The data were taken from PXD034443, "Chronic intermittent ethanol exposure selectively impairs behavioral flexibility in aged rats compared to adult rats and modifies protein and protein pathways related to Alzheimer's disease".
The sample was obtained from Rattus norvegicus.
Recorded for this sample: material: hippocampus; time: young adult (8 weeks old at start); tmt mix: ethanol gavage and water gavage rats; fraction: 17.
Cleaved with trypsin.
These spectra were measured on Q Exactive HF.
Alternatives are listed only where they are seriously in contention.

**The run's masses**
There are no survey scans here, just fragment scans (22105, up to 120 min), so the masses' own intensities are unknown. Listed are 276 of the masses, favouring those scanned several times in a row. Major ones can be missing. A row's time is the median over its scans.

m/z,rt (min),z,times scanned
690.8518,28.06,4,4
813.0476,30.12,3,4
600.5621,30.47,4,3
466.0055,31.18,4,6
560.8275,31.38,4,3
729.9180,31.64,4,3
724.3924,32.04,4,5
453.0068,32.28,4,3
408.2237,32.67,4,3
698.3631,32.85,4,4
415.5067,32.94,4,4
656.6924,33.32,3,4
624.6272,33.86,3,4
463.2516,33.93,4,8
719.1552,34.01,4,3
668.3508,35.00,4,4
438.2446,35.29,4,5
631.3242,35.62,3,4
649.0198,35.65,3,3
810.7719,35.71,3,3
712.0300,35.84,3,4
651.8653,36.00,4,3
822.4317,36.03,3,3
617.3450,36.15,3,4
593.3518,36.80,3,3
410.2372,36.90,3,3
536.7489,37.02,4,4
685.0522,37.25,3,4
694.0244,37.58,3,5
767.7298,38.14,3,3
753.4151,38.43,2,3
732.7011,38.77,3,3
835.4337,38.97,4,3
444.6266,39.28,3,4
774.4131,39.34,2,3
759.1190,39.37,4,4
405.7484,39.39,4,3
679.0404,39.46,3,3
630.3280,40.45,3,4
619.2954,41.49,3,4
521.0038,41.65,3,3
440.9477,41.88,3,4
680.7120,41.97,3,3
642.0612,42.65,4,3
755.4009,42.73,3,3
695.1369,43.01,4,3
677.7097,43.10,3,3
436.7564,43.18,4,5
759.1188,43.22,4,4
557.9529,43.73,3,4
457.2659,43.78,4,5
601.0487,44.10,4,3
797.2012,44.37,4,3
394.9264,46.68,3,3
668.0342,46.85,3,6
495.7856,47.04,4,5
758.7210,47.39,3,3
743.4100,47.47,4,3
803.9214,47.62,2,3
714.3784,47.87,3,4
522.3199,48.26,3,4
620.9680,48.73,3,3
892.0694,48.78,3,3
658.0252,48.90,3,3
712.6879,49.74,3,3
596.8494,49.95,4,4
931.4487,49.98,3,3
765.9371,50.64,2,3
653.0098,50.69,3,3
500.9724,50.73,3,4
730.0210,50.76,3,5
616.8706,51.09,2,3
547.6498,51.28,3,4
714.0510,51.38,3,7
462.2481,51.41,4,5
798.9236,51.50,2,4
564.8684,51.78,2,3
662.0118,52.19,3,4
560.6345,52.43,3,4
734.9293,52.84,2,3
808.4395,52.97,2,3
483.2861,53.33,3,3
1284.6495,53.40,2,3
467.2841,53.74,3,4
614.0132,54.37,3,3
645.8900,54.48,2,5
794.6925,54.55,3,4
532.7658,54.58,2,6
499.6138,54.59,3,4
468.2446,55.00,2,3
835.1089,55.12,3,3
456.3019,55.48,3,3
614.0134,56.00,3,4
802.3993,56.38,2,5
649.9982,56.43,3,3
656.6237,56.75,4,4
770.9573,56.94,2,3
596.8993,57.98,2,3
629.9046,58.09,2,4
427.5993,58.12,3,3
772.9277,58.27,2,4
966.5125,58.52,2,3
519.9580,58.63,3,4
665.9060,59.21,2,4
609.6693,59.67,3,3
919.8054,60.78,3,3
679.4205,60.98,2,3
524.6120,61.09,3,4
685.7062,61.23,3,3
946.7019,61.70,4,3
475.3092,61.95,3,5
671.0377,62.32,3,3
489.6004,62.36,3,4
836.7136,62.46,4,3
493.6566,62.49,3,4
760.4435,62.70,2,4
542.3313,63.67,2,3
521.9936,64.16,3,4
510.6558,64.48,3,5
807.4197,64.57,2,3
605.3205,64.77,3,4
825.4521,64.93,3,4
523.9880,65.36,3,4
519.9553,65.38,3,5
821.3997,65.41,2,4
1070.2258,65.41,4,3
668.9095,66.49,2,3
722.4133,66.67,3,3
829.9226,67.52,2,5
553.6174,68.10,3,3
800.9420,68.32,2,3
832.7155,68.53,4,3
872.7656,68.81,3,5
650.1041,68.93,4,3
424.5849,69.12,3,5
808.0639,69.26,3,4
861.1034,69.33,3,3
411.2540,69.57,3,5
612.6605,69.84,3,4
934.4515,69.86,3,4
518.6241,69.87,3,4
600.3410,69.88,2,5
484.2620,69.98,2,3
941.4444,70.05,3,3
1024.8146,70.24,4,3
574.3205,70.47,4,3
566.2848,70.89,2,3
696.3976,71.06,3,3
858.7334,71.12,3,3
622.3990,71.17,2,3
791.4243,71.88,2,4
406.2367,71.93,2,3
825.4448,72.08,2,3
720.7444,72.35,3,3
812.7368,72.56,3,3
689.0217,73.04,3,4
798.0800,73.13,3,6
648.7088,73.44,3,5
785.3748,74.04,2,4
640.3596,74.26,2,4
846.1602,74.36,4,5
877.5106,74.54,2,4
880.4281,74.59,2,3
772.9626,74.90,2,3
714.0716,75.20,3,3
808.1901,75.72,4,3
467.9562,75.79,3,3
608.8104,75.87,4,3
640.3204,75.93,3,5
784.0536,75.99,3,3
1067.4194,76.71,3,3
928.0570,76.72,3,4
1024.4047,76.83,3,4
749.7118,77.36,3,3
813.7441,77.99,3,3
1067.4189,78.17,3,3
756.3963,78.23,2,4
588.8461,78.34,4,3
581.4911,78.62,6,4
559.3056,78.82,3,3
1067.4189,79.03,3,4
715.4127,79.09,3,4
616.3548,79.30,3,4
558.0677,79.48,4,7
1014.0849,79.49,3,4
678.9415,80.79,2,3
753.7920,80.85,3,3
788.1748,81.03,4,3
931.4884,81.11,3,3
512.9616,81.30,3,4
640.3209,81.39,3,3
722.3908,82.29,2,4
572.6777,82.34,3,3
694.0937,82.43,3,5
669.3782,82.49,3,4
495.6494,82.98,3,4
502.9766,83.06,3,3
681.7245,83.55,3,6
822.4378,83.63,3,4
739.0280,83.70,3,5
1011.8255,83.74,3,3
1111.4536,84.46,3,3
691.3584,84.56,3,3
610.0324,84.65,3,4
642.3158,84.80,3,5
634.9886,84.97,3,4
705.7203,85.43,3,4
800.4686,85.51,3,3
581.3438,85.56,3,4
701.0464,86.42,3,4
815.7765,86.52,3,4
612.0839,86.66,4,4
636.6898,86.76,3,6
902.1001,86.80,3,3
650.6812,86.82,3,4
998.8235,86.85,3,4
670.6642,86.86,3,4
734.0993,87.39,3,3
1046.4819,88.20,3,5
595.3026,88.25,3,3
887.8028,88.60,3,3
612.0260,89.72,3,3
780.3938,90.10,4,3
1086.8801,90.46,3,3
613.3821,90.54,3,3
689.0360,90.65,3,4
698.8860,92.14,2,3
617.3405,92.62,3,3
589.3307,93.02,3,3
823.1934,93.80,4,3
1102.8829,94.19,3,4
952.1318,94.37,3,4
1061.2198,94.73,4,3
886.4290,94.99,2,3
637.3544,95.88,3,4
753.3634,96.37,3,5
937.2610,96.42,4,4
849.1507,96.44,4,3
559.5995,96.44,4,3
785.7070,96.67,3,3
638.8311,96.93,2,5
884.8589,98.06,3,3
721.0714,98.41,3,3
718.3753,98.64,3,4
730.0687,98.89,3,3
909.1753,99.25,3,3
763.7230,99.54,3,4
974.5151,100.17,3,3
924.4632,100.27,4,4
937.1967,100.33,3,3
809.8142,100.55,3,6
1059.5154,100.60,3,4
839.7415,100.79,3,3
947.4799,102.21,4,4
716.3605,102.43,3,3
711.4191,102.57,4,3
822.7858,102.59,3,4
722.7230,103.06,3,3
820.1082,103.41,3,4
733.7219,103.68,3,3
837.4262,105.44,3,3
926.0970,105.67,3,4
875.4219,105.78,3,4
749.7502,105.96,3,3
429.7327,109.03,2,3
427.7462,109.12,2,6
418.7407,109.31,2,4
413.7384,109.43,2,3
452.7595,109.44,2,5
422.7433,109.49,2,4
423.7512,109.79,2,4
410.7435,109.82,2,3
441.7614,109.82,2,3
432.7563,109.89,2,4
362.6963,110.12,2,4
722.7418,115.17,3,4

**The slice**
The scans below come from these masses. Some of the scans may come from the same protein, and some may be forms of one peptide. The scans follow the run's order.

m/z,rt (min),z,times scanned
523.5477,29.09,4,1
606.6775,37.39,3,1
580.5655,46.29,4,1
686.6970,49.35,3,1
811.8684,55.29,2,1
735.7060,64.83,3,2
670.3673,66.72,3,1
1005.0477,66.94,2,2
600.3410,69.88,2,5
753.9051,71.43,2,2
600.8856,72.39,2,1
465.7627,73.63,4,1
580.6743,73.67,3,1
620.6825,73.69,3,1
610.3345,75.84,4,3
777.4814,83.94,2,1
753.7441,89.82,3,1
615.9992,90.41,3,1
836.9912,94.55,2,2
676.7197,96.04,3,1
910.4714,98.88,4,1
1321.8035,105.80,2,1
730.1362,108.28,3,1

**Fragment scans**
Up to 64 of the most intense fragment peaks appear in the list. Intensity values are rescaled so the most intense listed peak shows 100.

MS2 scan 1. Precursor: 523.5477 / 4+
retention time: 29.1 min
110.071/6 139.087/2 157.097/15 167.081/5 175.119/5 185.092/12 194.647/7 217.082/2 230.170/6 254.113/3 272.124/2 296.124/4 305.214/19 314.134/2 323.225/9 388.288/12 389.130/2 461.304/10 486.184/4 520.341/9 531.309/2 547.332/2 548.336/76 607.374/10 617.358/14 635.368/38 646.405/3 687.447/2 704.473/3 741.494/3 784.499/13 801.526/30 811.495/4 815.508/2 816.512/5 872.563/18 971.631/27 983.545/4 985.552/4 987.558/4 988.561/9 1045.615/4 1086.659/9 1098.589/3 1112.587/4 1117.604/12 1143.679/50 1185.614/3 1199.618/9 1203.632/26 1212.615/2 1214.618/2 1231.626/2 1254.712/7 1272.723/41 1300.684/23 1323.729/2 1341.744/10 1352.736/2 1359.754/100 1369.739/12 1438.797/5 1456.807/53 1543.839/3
Best match: DK[TMTpro]SPSEGDVAPPK[TMTpro]R, secure
Identified fragments: y10 = 1359.754, b2 = 548.336, y11 = 1456.807, y8 = 1143.679, y9 = 1272.723, b3 = 635.368, y4 = 801.526, y6 = 971.631, whole tag = 305.214, y5 = 872.563, int. SP-CO = 157.097, b3-H2O = 617.358, y4-NH3 = 784.499, int. SP = 185.092, y10-H2O = 1341.744, a3 = 607.374, y7 = 1086.659, a2 = 520.341, y9-H2O = 1254.712, y1 = 175.119, int. SP-H2O = 167.081, y11-H2O = 1438.797, int. PSEGD = 486.184, int. PSE-H2O = 296.124, y12 = 1543.839, y3 = 704.473, int. SPS-H2O = 254.113, int. SE = 217.082, y3-NH3 = 687.447, b2-NH3 = 531.309, int. SPS = 272.124, int. SEGD = 389.130, int. PSE = 314.134

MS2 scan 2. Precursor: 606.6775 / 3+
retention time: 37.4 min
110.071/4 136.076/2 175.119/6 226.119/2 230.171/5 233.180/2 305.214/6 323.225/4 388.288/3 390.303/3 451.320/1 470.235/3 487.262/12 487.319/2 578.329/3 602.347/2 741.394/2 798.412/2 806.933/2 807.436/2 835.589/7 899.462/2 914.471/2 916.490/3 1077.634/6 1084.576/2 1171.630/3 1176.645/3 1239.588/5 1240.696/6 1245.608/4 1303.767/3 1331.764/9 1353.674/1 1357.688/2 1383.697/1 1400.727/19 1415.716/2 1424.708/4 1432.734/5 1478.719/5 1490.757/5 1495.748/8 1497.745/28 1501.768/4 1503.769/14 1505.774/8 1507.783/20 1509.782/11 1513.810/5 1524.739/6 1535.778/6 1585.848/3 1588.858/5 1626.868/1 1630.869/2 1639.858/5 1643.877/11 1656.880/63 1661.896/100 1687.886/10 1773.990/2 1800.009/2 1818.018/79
Best match: [TMTpro]-IC[Carbamidomethyl]YGTK[TMTpro]PGASR, secure
Identified fragments: parent = 1818.018, y10 = 1400.727, y5 = 487.262, b6 = 1331.764, whole tag = 305.214, y8 = 1077.634, y9 = 1240.696, y1 = 175.119, y5-NH3 = 470.235, b2 = 578.329, a1 = 390.303, a6 = 1303.767, b3 = 741.394, b5 = 899.462, imm. Y = 136.076, b4 = 798.412, b10-NH3 = 1626.868, y10-NH3 = 1383.697

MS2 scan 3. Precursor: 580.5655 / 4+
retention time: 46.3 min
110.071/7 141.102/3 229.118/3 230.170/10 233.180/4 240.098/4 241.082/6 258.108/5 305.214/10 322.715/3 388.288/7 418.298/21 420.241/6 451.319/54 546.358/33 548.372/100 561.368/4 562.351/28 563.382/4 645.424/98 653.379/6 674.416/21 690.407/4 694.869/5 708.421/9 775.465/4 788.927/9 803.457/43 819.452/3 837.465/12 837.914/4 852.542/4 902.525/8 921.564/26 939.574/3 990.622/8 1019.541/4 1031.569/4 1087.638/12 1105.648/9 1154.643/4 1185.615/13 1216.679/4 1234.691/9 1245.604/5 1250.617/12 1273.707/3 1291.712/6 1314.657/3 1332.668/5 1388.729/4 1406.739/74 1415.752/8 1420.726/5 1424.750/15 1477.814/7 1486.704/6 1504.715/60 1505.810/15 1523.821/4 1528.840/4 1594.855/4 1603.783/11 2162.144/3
Best match: [TMTpro]-DK[TMTpro]S[Phospho]PSEGDVAPPK[TMTpro], probable
Identified fragments: y2 = 548.372, y3 = 645.424, b8-H3PO4 = 1406.739, b8 = 1504.715, y1 = 451.319, b3-H3PO4 = 921.564, b9-H3PO4 = 1505.810, b5-H2O = 1185.615, b9 = 1603.783, whole tag = 305.214, b6-H3PO4 = 1234.691, b5-H3PO4 = 1105.648, b10-H3PO4++ = 788.927, b7-H3PO4 = 1291.712, b1 = 420.241, b8-H2O = 1486.704, b6 = 1332.668, b10++ = 837.914, b2 = 852.542, b3 = 1019.541, b6-H2O = 1314.657

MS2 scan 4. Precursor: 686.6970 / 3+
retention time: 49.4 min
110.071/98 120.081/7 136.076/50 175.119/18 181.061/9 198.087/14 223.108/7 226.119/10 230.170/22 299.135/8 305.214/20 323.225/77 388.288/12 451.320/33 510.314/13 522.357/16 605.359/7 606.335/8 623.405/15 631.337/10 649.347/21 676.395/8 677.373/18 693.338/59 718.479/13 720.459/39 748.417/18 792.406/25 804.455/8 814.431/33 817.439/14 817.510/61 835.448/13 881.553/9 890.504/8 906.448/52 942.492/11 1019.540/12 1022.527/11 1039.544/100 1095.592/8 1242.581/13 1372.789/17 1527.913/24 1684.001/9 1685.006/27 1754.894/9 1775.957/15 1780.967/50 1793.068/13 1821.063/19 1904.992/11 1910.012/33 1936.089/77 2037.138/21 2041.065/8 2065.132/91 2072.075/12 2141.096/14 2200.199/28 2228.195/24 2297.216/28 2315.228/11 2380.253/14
Best match: [TMTpro]-DSADVNIPQHANVAFR, secure
Identified fragments: y9 = 1039.544, imm. H = 110.071, b4 = 693.338, b6 = 906.448, y7 = 814.431, b5 = 792.406, whole tag = 305.214, y1 = 175.119, y6 = 677.373, b7 = 1019.540, y8 = 942.492, y5 = 606.335, imm. F = 120.081

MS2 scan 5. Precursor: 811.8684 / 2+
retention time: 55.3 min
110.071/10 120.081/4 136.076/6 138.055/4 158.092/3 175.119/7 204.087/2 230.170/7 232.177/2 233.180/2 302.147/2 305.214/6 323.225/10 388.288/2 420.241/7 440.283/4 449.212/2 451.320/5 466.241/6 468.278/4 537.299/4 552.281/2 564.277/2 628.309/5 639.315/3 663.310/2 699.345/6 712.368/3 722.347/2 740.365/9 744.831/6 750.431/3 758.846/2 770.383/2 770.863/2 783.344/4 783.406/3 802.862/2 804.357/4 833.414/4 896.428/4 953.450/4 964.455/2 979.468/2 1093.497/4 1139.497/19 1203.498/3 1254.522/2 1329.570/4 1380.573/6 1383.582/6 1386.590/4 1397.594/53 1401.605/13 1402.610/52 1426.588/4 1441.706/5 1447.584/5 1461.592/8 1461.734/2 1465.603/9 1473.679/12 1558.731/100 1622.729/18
Best match: [TMTpro]-DC[Carbamidomethyl]M[Oxidation]LGMEFSGR, probable
Identified fragments: y10-CH4SO = 1139.497, parent = 1622.729, y1 = 175.119, b1 = 420.241, y4 = 466.241, whole tag = 305.214, y7 = 783.344, b7-CH4SO = 1093.497, imm. F = 120.081, b5-CH4SO = 833.414, y8 = 896.428, y10 = 1203.498, y1-NH3 = 158.092, a2 = 552.281, parent-H2O++ = 802.862, y9-CH4SO = 979.468, y3-NH3 = 302.147, y4-NH3 = 449.212, b3-CH4SO = 663.310, b6-CH4SO = 964.455

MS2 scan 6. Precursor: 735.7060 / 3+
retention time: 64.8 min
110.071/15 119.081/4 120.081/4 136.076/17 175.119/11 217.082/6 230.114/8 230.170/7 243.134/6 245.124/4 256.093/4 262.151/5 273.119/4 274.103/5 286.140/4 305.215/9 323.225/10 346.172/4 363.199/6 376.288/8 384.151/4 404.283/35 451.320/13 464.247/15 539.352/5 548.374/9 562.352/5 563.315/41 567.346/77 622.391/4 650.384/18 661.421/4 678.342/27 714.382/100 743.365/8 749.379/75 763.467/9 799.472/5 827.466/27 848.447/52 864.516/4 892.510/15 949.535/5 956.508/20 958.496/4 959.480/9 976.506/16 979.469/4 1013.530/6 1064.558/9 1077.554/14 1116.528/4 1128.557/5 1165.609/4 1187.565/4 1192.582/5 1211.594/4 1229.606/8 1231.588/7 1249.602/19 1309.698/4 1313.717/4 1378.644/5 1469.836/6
Best match: [TMTpro]-VYM[Oxidation]LEGDTQVADVTTSR, secure
Identified fragments: b3 = 714.382, b2 = 567.346, y7 = 749.379, y8 = 848.447, y5 = 563.315, b1 = 404.283, b4 = 827.466, y6 = 678.342, b5 = 956.508, y12 = 1249.602, b3-CH4SO = 650.384, imm. Y = 136.076, y9 = 976.506, y4 = 464.247, b5-CH4SO = 892.510, y10 = 1077.554, y1 = 175.119, y9-NH3 = 959.480, b4-CH4SO = 763.467, whole tag = 305.215, b7-CH4SO = 1064.558, int. TQ = 230.114, a1 = 376.288, b8 = 1229.606, y12-H2O = 1231.588, int. LE = 243.134, b6 = 1013.530, y3 = 363.199, int. DT = 217.082, b7 = 1128.557, a4 = 799.472, int. GDT = 274.103, b6-CH4SO = 949.535, a2 = 539.352, y13 = 1378.644, y11 = 1192.582, y2 = 262.151, y9-H2O = 958.496, b8-H2O = 1211.594, int. GDT-H2O = 256.093, y2-NH3 = 245.124, int. VAD = 286.140, b8-CH4SO = 1165.609, y3-NH3 = 346.172

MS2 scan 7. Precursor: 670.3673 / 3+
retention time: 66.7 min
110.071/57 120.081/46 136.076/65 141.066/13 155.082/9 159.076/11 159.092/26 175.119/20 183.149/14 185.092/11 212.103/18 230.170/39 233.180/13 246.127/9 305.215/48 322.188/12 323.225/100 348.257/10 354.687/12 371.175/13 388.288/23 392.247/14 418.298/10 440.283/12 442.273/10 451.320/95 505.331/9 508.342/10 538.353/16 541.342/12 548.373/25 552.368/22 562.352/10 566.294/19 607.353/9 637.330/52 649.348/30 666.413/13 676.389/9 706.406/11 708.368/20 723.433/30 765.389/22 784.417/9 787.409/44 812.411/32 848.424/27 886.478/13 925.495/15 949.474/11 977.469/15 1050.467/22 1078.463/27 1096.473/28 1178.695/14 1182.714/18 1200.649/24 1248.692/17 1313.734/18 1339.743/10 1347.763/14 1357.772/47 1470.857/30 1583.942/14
Best match: [TMTpro]-HVMDVVDEELSK[TMTpro], secure
Identified fragments: y1 = 451.320, imm. H = 110.071, whole tag = 305.215, b4 = 787.409, y2 = 538.353, b5 = 886.478, b2 = 541.342, b1 = 442.273, y11++ = 784.417

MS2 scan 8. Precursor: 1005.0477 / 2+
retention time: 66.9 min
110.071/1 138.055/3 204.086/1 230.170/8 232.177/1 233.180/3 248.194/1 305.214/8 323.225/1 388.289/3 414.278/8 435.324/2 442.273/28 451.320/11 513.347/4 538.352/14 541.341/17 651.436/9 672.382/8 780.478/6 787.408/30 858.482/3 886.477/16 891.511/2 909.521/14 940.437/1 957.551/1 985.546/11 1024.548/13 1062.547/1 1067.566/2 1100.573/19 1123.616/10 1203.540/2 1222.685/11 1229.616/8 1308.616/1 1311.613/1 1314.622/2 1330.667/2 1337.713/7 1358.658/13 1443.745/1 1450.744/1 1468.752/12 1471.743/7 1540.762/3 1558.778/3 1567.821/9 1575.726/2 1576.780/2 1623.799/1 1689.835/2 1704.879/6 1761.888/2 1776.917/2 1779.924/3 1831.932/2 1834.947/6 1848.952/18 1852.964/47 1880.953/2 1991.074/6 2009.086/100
Same neutral mass as scan 7, at another charge and at about the same time. Shared peaks include scan 7's b1, b2, b4, b5, y1 and y2.
Best match: [TMTpro]-HVMDVVDEELSK[TMTpro], secure
Identified fragments: parent = 2009.086, b4 = 787.408, b1 = 442.273, b7 = 1100.573, b2 = 541.341, b5 = 886.477, y5 = 909.521, y2 = 538.352, y6 = 1024.548, b9 = 1358.658, y10 = 1468.752, y8 = 1222.685, b6 = 985.546, y1 = 451.320, y7 = 1123.616, y11 = 1567.821, y3 = 651.436, a1 = 414.278, b3 = 672.382, whole tag = 305.214, b8 = 1229.616, b10 = 1471.743, y9 = 1337.713, y4 = 780.478, a2 = 513.347, b11 = 1558.778, b11-H2O = 1540.762, a5 = 858.482, y5-H2O = 891.511, a9 = 1330.667, a10 = 1443.745, a6 = 957.551, imm. H = 110.071, y10-H2O = 1450.744

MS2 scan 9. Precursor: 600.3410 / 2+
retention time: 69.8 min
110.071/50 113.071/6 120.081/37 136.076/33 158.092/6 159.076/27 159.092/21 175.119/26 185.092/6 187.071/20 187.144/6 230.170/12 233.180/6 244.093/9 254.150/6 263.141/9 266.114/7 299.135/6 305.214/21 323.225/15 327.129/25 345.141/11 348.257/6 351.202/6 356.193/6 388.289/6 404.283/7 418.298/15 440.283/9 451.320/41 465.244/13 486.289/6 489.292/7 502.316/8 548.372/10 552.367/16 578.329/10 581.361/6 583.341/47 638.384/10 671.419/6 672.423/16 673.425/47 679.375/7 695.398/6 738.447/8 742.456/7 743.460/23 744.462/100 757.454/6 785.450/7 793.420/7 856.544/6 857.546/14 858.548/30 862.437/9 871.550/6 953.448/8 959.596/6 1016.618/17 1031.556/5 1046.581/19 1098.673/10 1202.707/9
Best match: unassigned

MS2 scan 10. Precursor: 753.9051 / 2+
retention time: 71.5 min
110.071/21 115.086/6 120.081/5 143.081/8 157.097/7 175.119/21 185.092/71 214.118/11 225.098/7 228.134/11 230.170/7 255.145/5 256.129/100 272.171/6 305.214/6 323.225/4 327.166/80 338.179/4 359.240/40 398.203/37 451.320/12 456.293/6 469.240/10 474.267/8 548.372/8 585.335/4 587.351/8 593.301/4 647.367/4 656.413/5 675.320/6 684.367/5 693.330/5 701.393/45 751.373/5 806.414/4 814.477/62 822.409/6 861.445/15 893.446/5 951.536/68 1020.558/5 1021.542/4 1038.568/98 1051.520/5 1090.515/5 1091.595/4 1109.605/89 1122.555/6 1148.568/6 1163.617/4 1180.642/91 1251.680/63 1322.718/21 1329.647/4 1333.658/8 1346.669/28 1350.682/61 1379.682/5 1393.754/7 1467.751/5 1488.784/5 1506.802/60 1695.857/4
Best match: [Acetyl]-AAAAAASHLNLDALR, secure
Identified fragments: b3 = 256.129, y9 = 1038.568, y11 = 1180.642, y10 = 1109.605, b4 = 327.166, b2 = 185.092, y8 = 951.536, y12 = 1251.680, y7 = 814.477, parent = 1506.802, y6 = 701.393, y3 = 359.240, b5 = 398.203, imm. H = 110.071, y13 = 1322.718, y1 = 175.119, int. AAA = 214.118, a3 = 228.134, b6 = 469.240, y5 = 587.351, y4 = 474.267, int. AA = 143.081, y14 = 1393.754, int. SH = 225.098, a2 = 157.097, b12 = 1148.568, b8-H2O = 675.320, int. AA-CO = 115.086, y9-H2O = 1020.558, y6-NH3 = 684.367, b8 = 693.330, y10-H2O = 1091.595, b9 = 806.414, y9-NH3 = 1021.542, y11-NH3 = 1163.617

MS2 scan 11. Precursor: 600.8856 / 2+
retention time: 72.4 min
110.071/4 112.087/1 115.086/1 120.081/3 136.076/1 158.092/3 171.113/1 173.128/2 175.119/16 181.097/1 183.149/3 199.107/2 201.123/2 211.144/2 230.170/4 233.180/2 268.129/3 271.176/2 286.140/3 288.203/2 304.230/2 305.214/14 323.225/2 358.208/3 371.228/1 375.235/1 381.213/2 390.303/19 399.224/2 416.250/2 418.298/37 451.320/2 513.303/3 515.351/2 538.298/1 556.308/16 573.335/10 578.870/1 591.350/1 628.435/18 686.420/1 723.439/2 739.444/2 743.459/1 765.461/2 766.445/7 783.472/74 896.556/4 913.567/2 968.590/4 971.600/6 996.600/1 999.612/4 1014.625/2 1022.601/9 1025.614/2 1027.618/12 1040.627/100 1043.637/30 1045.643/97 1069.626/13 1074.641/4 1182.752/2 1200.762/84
Best match: [TMTpro]-IPIPTSLR, secure
Identified fragments: parent = 1200.762, y7 = 783.472, b1 = 418.298, a1 = 390.303, b3 = 628.435, y1 = 175.119, y5-NH3 = 556.308, whole tag = 305.214, y5 = 573.335, y7-NH3 = 766.445, int. PTS-H2O = 268.129, y1-NH3 = 158.092, int. PTS = 286.140, y3-NH3 = 358.208, y7-H2O = 765.461, b2 = 515.351, int. IPTS = 399.224, y2-NH3 = 271.176, y2 = 288.203, b6 = 913.567, y6 = 686.420, y3 = 375.235, imm. R-NH3 = 112.087

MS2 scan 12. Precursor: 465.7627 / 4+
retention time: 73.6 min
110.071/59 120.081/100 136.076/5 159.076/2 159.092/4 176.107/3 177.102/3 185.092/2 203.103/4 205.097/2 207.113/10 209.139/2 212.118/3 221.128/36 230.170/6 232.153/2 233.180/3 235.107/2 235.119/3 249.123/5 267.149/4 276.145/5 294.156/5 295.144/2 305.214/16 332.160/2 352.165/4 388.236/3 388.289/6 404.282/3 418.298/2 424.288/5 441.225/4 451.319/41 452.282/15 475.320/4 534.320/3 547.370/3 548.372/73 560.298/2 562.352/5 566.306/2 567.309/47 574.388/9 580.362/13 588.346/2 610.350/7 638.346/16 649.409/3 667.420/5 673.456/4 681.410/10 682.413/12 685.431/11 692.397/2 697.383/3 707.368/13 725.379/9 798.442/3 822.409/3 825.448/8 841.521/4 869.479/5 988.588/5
Best match: [TMTpro]-FDASFFGVHPK[TMTpro], secure
Identified fragments: imm. F = 120.081, y2 = 548.372, imm. H = 110.071, b2 = 567.309, y1 = 451.319, whole tag = 305.214, b3 = 638.346, b1 = 452.282, b4-H2O = 707.368, y3 = 685.431, int. SF-CO = 207.113, b4 = 725.379, a3 = 610.350, y6 = 988.588, a1 = 424.288, y3-H2O = 667.420, int. GVH = 294.156, int. FGVH = 441.225, y5 = 841.521, int. FFG = 352.165, int. FF-CO = 267.149, a4 = 697.383, int. HP = 235.119, int. FG-CO = 177.102, int. FF = 295.144, int. FG = 205.097, int. SF = 235.107, int. AS = 159.076

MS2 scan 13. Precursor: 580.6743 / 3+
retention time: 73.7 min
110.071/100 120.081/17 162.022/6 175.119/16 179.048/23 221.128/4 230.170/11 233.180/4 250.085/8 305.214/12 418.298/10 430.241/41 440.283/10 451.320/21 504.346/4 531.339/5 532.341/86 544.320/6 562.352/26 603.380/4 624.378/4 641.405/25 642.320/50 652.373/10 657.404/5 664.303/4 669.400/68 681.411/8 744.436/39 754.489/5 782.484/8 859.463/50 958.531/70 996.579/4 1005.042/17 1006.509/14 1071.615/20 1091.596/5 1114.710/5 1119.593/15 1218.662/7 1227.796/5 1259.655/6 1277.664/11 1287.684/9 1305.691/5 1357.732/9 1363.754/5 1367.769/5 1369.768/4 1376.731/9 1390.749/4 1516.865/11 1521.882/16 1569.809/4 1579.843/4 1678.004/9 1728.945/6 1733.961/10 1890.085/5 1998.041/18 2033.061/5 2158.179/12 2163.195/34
Best match: [TMTpro]-LNHLVDSLQQLR, secure
Identified fragments: imm. H = 110.071, b2 = 532.341, y8 = 958.531, b3 = 669.400, y7 = 859.463, y6 = 744.436, a3 = 641.405, y9 = 1071.615, y1 = 175.119, whole tag = 305.214, b1 = 418.298, b3-NH3 = 652.373, b4 = 782.484, y4 = 544.320, y11-NH3 = 1305.691, y5 = 657.404, a4 = 754.489, a2 = 504.346, b6 = 996.579

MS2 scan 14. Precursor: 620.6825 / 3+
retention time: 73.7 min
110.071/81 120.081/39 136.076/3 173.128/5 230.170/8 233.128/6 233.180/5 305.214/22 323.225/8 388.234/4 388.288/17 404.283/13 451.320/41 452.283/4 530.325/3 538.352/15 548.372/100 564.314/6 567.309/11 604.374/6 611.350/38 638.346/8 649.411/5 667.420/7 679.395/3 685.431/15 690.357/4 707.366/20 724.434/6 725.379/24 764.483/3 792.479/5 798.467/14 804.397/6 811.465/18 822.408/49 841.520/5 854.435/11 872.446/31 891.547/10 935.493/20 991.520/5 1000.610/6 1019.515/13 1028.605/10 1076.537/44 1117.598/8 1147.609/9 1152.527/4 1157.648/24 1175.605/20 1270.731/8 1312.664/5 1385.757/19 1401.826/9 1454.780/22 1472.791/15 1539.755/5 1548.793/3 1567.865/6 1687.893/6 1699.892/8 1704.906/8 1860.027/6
Same neutral mass as scan 12, at another charge and at about the same time. The peaks in common include scan 12's b1, b2, b3, b4, y1, y2, y3 and y5.
Best match: [TMTpro]-FDASFFGVHPK[TMTpro], secure
Identified fragments: y2 = 548.372, imm. H = 110.071, b7 = 1076.537, y1 = 451.320, imm. F = 120.081, b5 = 872.446, b4 = 725.379, whole tag = 305.214, b8 = 1175.605, b4-H2O = 707.366, y3 = 685.431, b6 = 1019.515, b5-H2O = 854.435, b2 = 567.309, a8 = 1147.609, b3 = 638.346, y3-H2O = 667.420, parent = 1860.027, y5 = 841.520, a6 = 991.520, b9 = 1312.664, b1 = 452.283

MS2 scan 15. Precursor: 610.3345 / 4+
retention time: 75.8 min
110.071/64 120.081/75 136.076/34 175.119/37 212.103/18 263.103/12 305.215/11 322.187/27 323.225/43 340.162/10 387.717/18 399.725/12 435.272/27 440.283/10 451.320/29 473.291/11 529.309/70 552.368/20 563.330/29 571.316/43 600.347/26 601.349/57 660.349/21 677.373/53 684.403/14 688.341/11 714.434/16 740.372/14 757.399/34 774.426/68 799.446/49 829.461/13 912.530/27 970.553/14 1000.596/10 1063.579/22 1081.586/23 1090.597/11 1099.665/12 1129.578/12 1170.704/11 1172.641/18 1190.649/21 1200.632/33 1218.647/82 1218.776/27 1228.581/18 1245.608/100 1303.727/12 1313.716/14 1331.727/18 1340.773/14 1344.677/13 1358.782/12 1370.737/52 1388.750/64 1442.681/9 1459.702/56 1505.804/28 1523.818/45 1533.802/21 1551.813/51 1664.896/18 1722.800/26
Best match: [TMTpro]-EAQTSFLHLGYLPNQLFR, secure
Identified fragments: b8 = 1218.647, imm. F = 120.081, y6 = 774.426, b10 = 1388.750, imm. H = 110.071, y5 = 677.373, b10-H2O = 1370.737, b11 = 1551.813, a11 = 1523.818, y1 = 175.119, y6-NH3 = 757.399, imm. Y = 136.076, b8-H2O = 1200.632, y4 = 563.330, y3 = 435.272, y2 = 322.187, b7 = 1081.586, b7-H2O = 1063.579, a8 = 1190.649, b11-H2O = 1533.802, y5-NH3 = 660.349, b9 = 1331.727, int. PN = 212.103, y6++ = 387.717, b12 = 1664.896, b9-H2O = 1313.716, a9 = 1303.727, whole tag = 305.215, int. PNQ = 340.162

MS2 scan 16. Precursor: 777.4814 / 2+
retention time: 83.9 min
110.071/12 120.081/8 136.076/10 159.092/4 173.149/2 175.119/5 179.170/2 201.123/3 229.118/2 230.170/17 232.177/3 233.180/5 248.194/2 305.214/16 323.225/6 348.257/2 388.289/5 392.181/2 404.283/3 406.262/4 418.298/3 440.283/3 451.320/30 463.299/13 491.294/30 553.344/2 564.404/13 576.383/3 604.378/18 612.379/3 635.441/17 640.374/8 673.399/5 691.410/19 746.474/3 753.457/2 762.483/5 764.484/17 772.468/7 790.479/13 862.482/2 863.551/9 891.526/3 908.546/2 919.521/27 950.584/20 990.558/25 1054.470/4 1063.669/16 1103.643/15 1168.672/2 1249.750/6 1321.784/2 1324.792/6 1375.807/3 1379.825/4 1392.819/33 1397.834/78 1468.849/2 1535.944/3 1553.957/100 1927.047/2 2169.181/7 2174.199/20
Best match: [TMTpro]-WLSVEALK[TMTpro], secure
Identified fragments: parent = 1553.957, b1 = 491.294, y1 = 451.320, b5 = 919.521, b6 = 990.558, y6 = 950.584, b3 = 691.410, b2 = 604.378, y4 = 764.484, y3 = 635.441, whole tag = 305.214, y7 = 1063.669, b7 = 1103.643, y2 = 564.404, a1 = 463.299, b4 = 790.479, y5 = 863.551, b4-H2O = 772.468, a4 = 762.483, b3-H2O = 673.399, imm. W = 159.092, y4-H2O = 746.474, a5 = 891.526, a2 = 576.383, int. LS = 201.123, int. VE = 229.118

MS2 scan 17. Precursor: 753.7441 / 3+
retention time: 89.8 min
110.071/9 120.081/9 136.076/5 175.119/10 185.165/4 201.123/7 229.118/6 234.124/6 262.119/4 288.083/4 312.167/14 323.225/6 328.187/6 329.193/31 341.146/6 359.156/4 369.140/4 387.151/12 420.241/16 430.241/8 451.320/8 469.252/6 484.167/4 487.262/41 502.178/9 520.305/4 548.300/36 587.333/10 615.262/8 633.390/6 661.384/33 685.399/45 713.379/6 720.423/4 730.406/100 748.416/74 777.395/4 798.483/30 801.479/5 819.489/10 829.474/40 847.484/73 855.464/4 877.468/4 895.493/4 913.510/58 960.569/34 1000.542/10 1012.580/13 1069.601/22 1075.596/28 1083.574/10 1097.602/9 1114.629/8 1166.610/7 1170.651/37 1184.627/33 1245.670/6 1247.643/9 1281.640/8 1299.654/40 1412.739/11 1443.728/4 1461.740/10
Best match: [TMTpro]-DQLSVLDN[Deamidated]GVDIVVGTPGR, secure
Identified fragments: b4-H2O = 730.406, b4 = 748.416, b5 = 847.484, y9 = 913.510, y7 = 685.399, y5 = 487.262, b5-H2O = 829.474, y13 = 1299.654, b2 = 548.300, b6 = 960.569, b3 = 661.384, y12 = 1184.627, y3 = 329.193, y8 = 798.483, b7 = 1075.596, y11 = 1069.601, b1 = 420.241, y3-NH3 = 312.167, y10 = 1012.580, int. DN[Deamidated]GV = 387.151, y14 = 1412.739, a5 = 819.489, y1 = 175.119, b11 = 1461.740, b9 = 1247.643, y13-H2O = 1281.640, y4 = 430.241, int. LS = 201.123, y12-H2O = 1166.610, int. LD = 229.118, int. VLD = 328.187, a3 = 633.390, y5-H2O = 469.252, b11-H2O = 1443.728, a2 = 520.305, y9-H2O = 895.493, int. DN[Deamidated]G = 288.083, a4 = 720.423

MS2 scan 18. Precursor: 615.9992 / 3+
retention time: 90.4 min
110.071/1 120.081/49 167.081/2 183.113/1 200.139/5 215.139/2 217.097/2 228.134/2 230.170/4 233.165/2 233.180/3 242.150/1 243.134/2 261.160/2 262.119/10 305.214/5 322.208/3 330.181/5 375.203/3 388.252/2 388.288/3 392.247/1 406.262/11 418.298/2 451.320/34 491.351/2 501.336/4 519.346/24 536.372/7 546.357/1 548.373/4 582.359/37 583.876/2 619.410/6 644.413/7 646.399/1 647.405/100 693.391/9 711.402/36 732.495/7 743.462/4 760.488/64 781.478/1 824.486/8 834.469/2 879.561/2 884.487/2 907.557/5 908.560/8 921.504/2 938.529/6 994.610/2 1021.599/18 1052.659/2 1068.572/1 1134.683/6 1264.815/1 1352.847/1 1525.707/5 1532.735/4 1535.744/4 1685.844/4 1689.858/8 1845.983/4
Best match: unidentified

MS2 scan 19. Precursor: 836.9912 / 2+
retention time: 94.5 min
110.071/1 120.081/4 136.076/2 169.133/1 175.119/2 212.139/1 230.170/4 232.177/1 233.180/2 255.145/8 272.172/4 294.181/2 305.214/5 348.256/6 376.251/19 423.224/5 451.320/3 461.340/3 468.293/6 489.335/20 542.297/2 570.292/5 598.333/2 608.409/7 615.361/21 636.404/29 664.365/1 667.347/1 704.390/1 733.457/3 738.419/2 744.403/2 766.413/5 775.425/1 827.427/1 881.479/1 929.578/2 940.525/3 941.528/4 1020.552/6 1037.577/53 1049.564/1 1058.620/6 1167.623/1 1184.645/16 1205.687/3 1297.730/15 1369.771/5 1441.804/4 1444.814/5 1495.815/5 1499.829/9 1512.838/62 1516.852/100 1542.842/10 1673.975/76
Best match: [TMTpro]-ALFPPVEFPVPR, secure
Identified fragments: y9 = 1037.577, b3 = 636.404, y5 = 615.361, b2 = 489.335, b1 = 376.251, y10 = 1184.645, y11 = 1297.730, y2-NH3 = 255.145, a3 = 608.409, y9-NH3 = 1020.552, b7 = 1058.620, y4 = 468.293, a1 = 348.256, int. PPVE = 423.224, whole tag = 305.214, int. PPVEF = 570.292, imm. F = 120.081, y2 = 272.172, a2 = 461.340, b8 = 1205.687, b4 = 733.457, y8 = 940.525, b6 = 929.578, y1 = 175.119, y6 = 744.403, int. PPV = 294.181, y5-NH3 = 598.333, int. PPVEFP = 667.347, y10-NH3 = 1167.623

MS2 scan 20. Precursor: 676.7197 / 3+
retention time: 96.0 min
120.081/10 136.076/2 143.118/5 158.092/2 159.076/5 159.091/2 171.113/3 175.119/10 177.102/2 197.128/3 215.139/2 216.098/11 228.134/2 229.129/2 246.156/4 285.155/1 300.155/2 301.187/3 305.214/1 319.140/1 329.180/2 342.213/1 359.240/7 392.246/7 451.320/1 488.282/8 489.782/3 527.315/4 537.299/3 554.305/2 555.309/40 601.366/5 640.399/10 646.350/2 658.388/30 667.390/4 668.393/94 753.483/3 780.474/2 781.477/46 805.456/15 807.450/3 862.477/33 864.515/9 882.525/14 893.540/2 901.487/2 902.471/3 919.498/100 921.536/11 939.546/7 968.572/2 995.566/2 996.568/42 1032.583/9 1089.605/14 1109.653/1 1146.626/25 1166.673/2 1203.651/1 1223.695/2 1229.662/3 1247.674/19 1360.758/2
Best match: [TMTpro]-SYIITGGLGGFGLELAR, secure
Identified fragments: y9 = 919.498, b3 = 668.393, b4 = 781.477, b7 = 996.568, b2 = 555.309, y8 = 862.477, y6 = 658.388, y12 = 1146.626, y13 = 1247.674, y7 = 805.456, y11 = 1089.605, b5 = 882.525, int. TGG = 216.098, b6-H2O = 921.536, y1 = 175.119, imm. F = 120.081, a3 = 640.399, b5-H2O = 864.515, y10 = 1032.583, y4 = 488.282, b1 = 392.246, y3 = 359.240, b6 = 939.546, int. TG = 159.076, int. GL-CO = 143.118, y5 = 601.366, a2 = 527.315, y2 = 246.156, int. GL = 171.113, b2-H2O = 537.299, y9-NH3 = 902.471, a4 = 753.483, int. IT-H2O = 197.128, y13-H2O = 1229.662, y5++ = 301.187, int. ITGG = 329.180, int. IT = 215.139, a7 = 968.572, int. GGL = 228.134, imm. Y = 136.076, b9 = 1166.673, y9-H2O = 901.487, y2-NH3 = 229.129, int. GLE = 300.155, b10 = 1223.695, y14 = 1360.758, y1-NH3 = 158.092, y3-NH3 = 342.213, int. GGFG = 319.140, whole tag = 305.214, b8 = 1109.653, int. GGLG = 285.155

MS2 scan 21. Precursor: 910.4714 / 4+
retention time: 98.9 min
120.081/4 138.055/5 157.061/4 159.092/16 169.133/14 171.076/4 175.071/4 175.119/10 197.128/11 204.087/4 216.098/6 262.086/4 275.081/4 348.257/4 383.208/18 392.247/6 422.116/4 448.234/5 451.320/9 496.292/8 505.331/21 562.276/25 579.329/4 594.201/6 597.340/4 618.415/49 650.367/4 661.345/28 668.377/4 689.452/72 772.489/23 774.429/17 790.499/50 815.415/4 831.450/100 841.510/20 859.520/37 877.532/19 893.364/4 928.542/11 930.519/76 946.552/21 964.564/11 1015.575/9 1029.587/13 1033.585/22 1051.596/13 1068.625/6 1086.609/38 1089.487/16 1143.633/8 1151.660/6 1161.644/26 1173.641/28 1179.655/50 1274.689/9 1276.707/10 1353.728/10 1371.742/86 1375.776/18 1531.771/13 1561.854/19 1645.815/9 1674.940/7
Best match: [TMTpro]-SILATSSSQPVWLTAM[Oxidation]NC[Carbamidomethyl]PTSGVVGLVNC[Carbamidomethyl]LR, secure
Identified fragments: y7 = 831.450, y13 = 1371.742, y8 = 930.519, b4 = 689.452, b5 = 790.499, b9 = 1179.655, b3 = 618.415, y10 = 1086.609, b6-H2O = 859.520, y11 = 1173.641, y5 = 661.345, b9-H2O = 1161.644, y4 = 562.276, b5-H2O = 772.489, b8-H2O = 1033.585, b7-H2O = 946.552, b2 = 505.331, b12 = 1561.854, b6 = 877.532, int. PVW = 383.208, b11 = 1375.776, y6 = 774.429, imm. W = 159.092, int. PV-CO = 169.133, y9 = 1029.587, y14 = 1531.771, b8 = 1051.596, b7 = 964.564, int. PV = 197.128, y13-H2O = 1353.728, b10 = 1276.707, y1 = 175.119, y15 = 1645.815, y12 = 1274.689, int. PVWL = 496.292, b13 = 1674.940, a9 = 1151.660, b1 = 392.247, int. SQ = 216.098, y3 = 448.234, int. SS = 175.071, int. NC[Carbamidomethyl] = 275.081, int. M[Oxidation]NC[Carbamidomethyl] = 422.116, int. PVWLT = 597.340, int. PVWLTA = 668.377, int. M[Oxidation]N = 262.086, int. SS-H2O = 157.061

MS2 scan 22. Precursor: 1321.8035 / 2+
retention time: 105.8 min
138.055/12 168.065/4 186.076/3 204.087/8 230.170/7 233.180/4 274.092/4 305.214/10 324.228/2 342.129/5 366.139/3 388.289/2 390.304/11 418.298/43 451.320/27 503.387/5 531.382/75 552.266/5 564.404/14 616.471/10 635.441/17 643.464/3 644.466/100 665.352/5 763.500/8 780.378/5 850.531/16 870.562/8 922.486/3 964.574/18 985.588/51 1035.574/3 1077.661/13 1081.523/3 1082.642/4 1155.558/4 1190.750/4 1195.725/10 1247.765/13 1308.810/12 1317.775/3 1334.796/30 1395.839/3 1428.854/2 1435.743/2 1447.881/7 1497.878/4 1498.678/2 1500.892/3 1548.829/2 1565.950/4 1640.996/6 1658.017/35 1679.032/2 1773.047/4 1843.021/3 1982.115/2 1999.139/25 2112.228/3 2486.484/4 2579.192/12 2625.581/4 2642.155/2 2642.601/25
Best match: [TMTpro]-LLLPEDPLISGLLNSQALK[TMTpro], secure
Identified fragments: b3 = 644.466, b2 = 531.382, b6 = 985.588, b1 = 418.298, y13 = 1658.017, y10 = 1334.796, y1 = 451.320, y16 = 1999.139, parent = 2642.601, y6 = 964.574, y3 = 635.441, y5 = 850.531, y2 = 564.404, y9 = 1247.765, y7 = 1077.661, b9 = 1308.810, a1 = 390.304, a3 = 616.471, whole tag = 305.214, b8 = 1195.725, b5 = 870.562, y4 = 763.500, y11 = 1447.881, y13-NH3 = 1640.996, a2 = 503.387, int. PEDPL = 552.266, int. PED = 342.129, int. PEDPLI = 665.352, y14 = 1773.047, b7 = 1082.642, y8 = 1190.750, b12 = 1565.950, b10 = 1395.839, y10-NH3 = 1317.775, y17 = 2112.228, y16-NH3 = 1982.115, int. LLP = 324.228, b13 = 1679.032

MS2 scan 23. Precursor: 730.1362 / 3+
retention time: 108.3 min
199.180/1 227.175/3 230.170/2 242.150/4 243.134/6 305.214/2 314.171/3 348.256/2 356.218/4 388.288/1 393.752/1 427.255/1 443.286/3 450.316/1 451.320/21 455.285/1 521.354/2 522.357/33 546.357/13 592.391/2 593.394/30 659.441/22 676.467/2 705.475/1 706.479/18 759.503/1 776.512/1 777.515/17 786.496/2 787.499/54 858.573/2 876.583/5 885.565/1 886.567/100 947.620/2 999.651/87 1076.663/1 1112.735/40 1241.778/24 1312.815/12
Best match: [TMTpro]-AGIIQVLLEAVAIAAK[TMTpro], secure
Identified fragments: b6 = 886.567, b7 = 999.651, b5 = 787.499, b8 = 1112.735, y2 = 522.357, y3 = 593.394, b9 = 1241.778, b4 = 659.441, y1 = 451.320, y4 = 706.479, y5 = 777.515, b3 = 546.357, b10 = 1312.815, int. LE = 243.134, y6 = 876.583, int. LLE = 356.218, int. IQ = 242.150, int. LEA = 314.171, int. II = 227.175, a1 = 348.256, a6 = 858.573, y7 = 947.620, whole tag = 305.214, int. II-CO = 199.180, y8 = 1076.663, a5 = 759.503, int. VLLE = 455.285, int. LLEA = 427.255

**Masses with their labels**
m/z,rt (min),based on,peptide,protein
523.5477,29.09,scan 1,DK[TMTpro]SPSEGDVAPPK[TMTpro]R,Cracdl
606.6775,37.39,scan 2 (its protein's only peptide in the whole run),[TMTpro]-IC[Carbamidomethyl]YGTK[TMTpro]PGASR,Elmod1 (rests on one peptide)
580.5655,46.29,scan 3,[TMTpro]-DK[TMTpro]S[Phospho]PSEGDVAPPK[TMTpro],Cracdl
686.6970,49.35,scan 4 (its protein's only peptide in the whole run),[TMTpro]-DSADVNIPQHANVAFR,Txndc16 (rests on one peptide)
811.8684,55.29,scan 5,[TMTpro]-DC[Carbamidomethyl]M[Oxidation]LGMEFSGR,Fasn
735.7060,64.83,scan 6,[TMTpro]-VYM[Oxidation]LEGDTQVADVTTSR,Fasn
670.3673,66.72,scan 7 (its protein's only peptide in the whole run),[TMTpro]-HVMDVVDEELSK[TMTpro],Lonp1 (rests on one peptide)
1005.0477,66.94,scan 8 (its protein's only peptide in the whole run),[TMTpro]-HVMDVVDEELSK[TMTpro],Lonp1 (rests on one peptide)
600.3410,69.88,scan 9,unknown,-
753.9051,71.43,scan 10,[Acetyl]-AAAAAASHLNLDALR,Trim32
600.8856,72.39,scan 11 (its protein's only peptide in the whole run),[TMTpro]-IPIPTSLR,Mrpl14 (rests on one peptide)
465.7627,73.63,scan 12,[TMTpro]-FDASFFGVHPK[TMTpro],Fasn
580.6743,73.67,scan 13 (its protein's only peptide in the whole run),[TMTpro]-LNHLVDSLQQLR,Nup214 (rests on one peptide)
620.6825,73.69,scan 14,[TMTpro]-FDASFFGVHPK[TMTpro],Fasn
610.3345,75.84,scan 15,[TMTpro]-EAQTSFLHLGYLPNQLFR,Ddx1
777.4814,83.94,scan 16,[TMTpro]-WLSVEALK[TMTpro],Immt
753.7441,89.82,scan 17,[TMTpro]-DQLSVLDN[Deamidated]GVDIVVGTPGR,Ddx1
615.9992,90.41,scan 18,unknown,-
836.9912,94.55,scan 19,[TMTpro]-ALFPPVEFPVPR,Fasn
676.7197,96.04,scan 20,[TMTpro]-SYIITGGLGGFGLELAR,Fasn
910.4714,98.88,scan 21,[TMTpro]-SILATSSSQPVWLTAM[Oxidation]NC[Carbamidomethyl]PTSGVVGLVNC[Carbamidomethyl]LR,Fasn
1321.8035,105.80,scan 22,[TMTpro]-LLLPEDPLISGLLNSQALK[TMTpro],Fasn
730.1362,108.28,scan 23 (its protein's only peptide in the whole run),[TMTpro]-AGIIQVLLEAVAIAAK[TMTpro],Efr3a (rests on one peptide)

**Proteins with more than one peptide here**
- Scans 1 and 3: 2 peptides of CRACD like (Cracdl, A0A8I6AQQ3). These scans cover residues 511-524 of its 1160 residues.
- Scans 5, 6, 12, 14, 19, 20, 21 and 22: 7 peptides of Fatty acid synthase (Fasn, P12785). These scans cover residues 60-70, 814-825, 1067-1083, 1202-1220, 1424-1454, 1590-1600 and 1880-1896 of its 2505 residues.
- Scans 15 and 17: 2 peptides of ATP-dependent RNA helicase DDX1 (Ddx1, Q641Y8). These scans cover residues 331-349 and 721-738 of its 740 residues.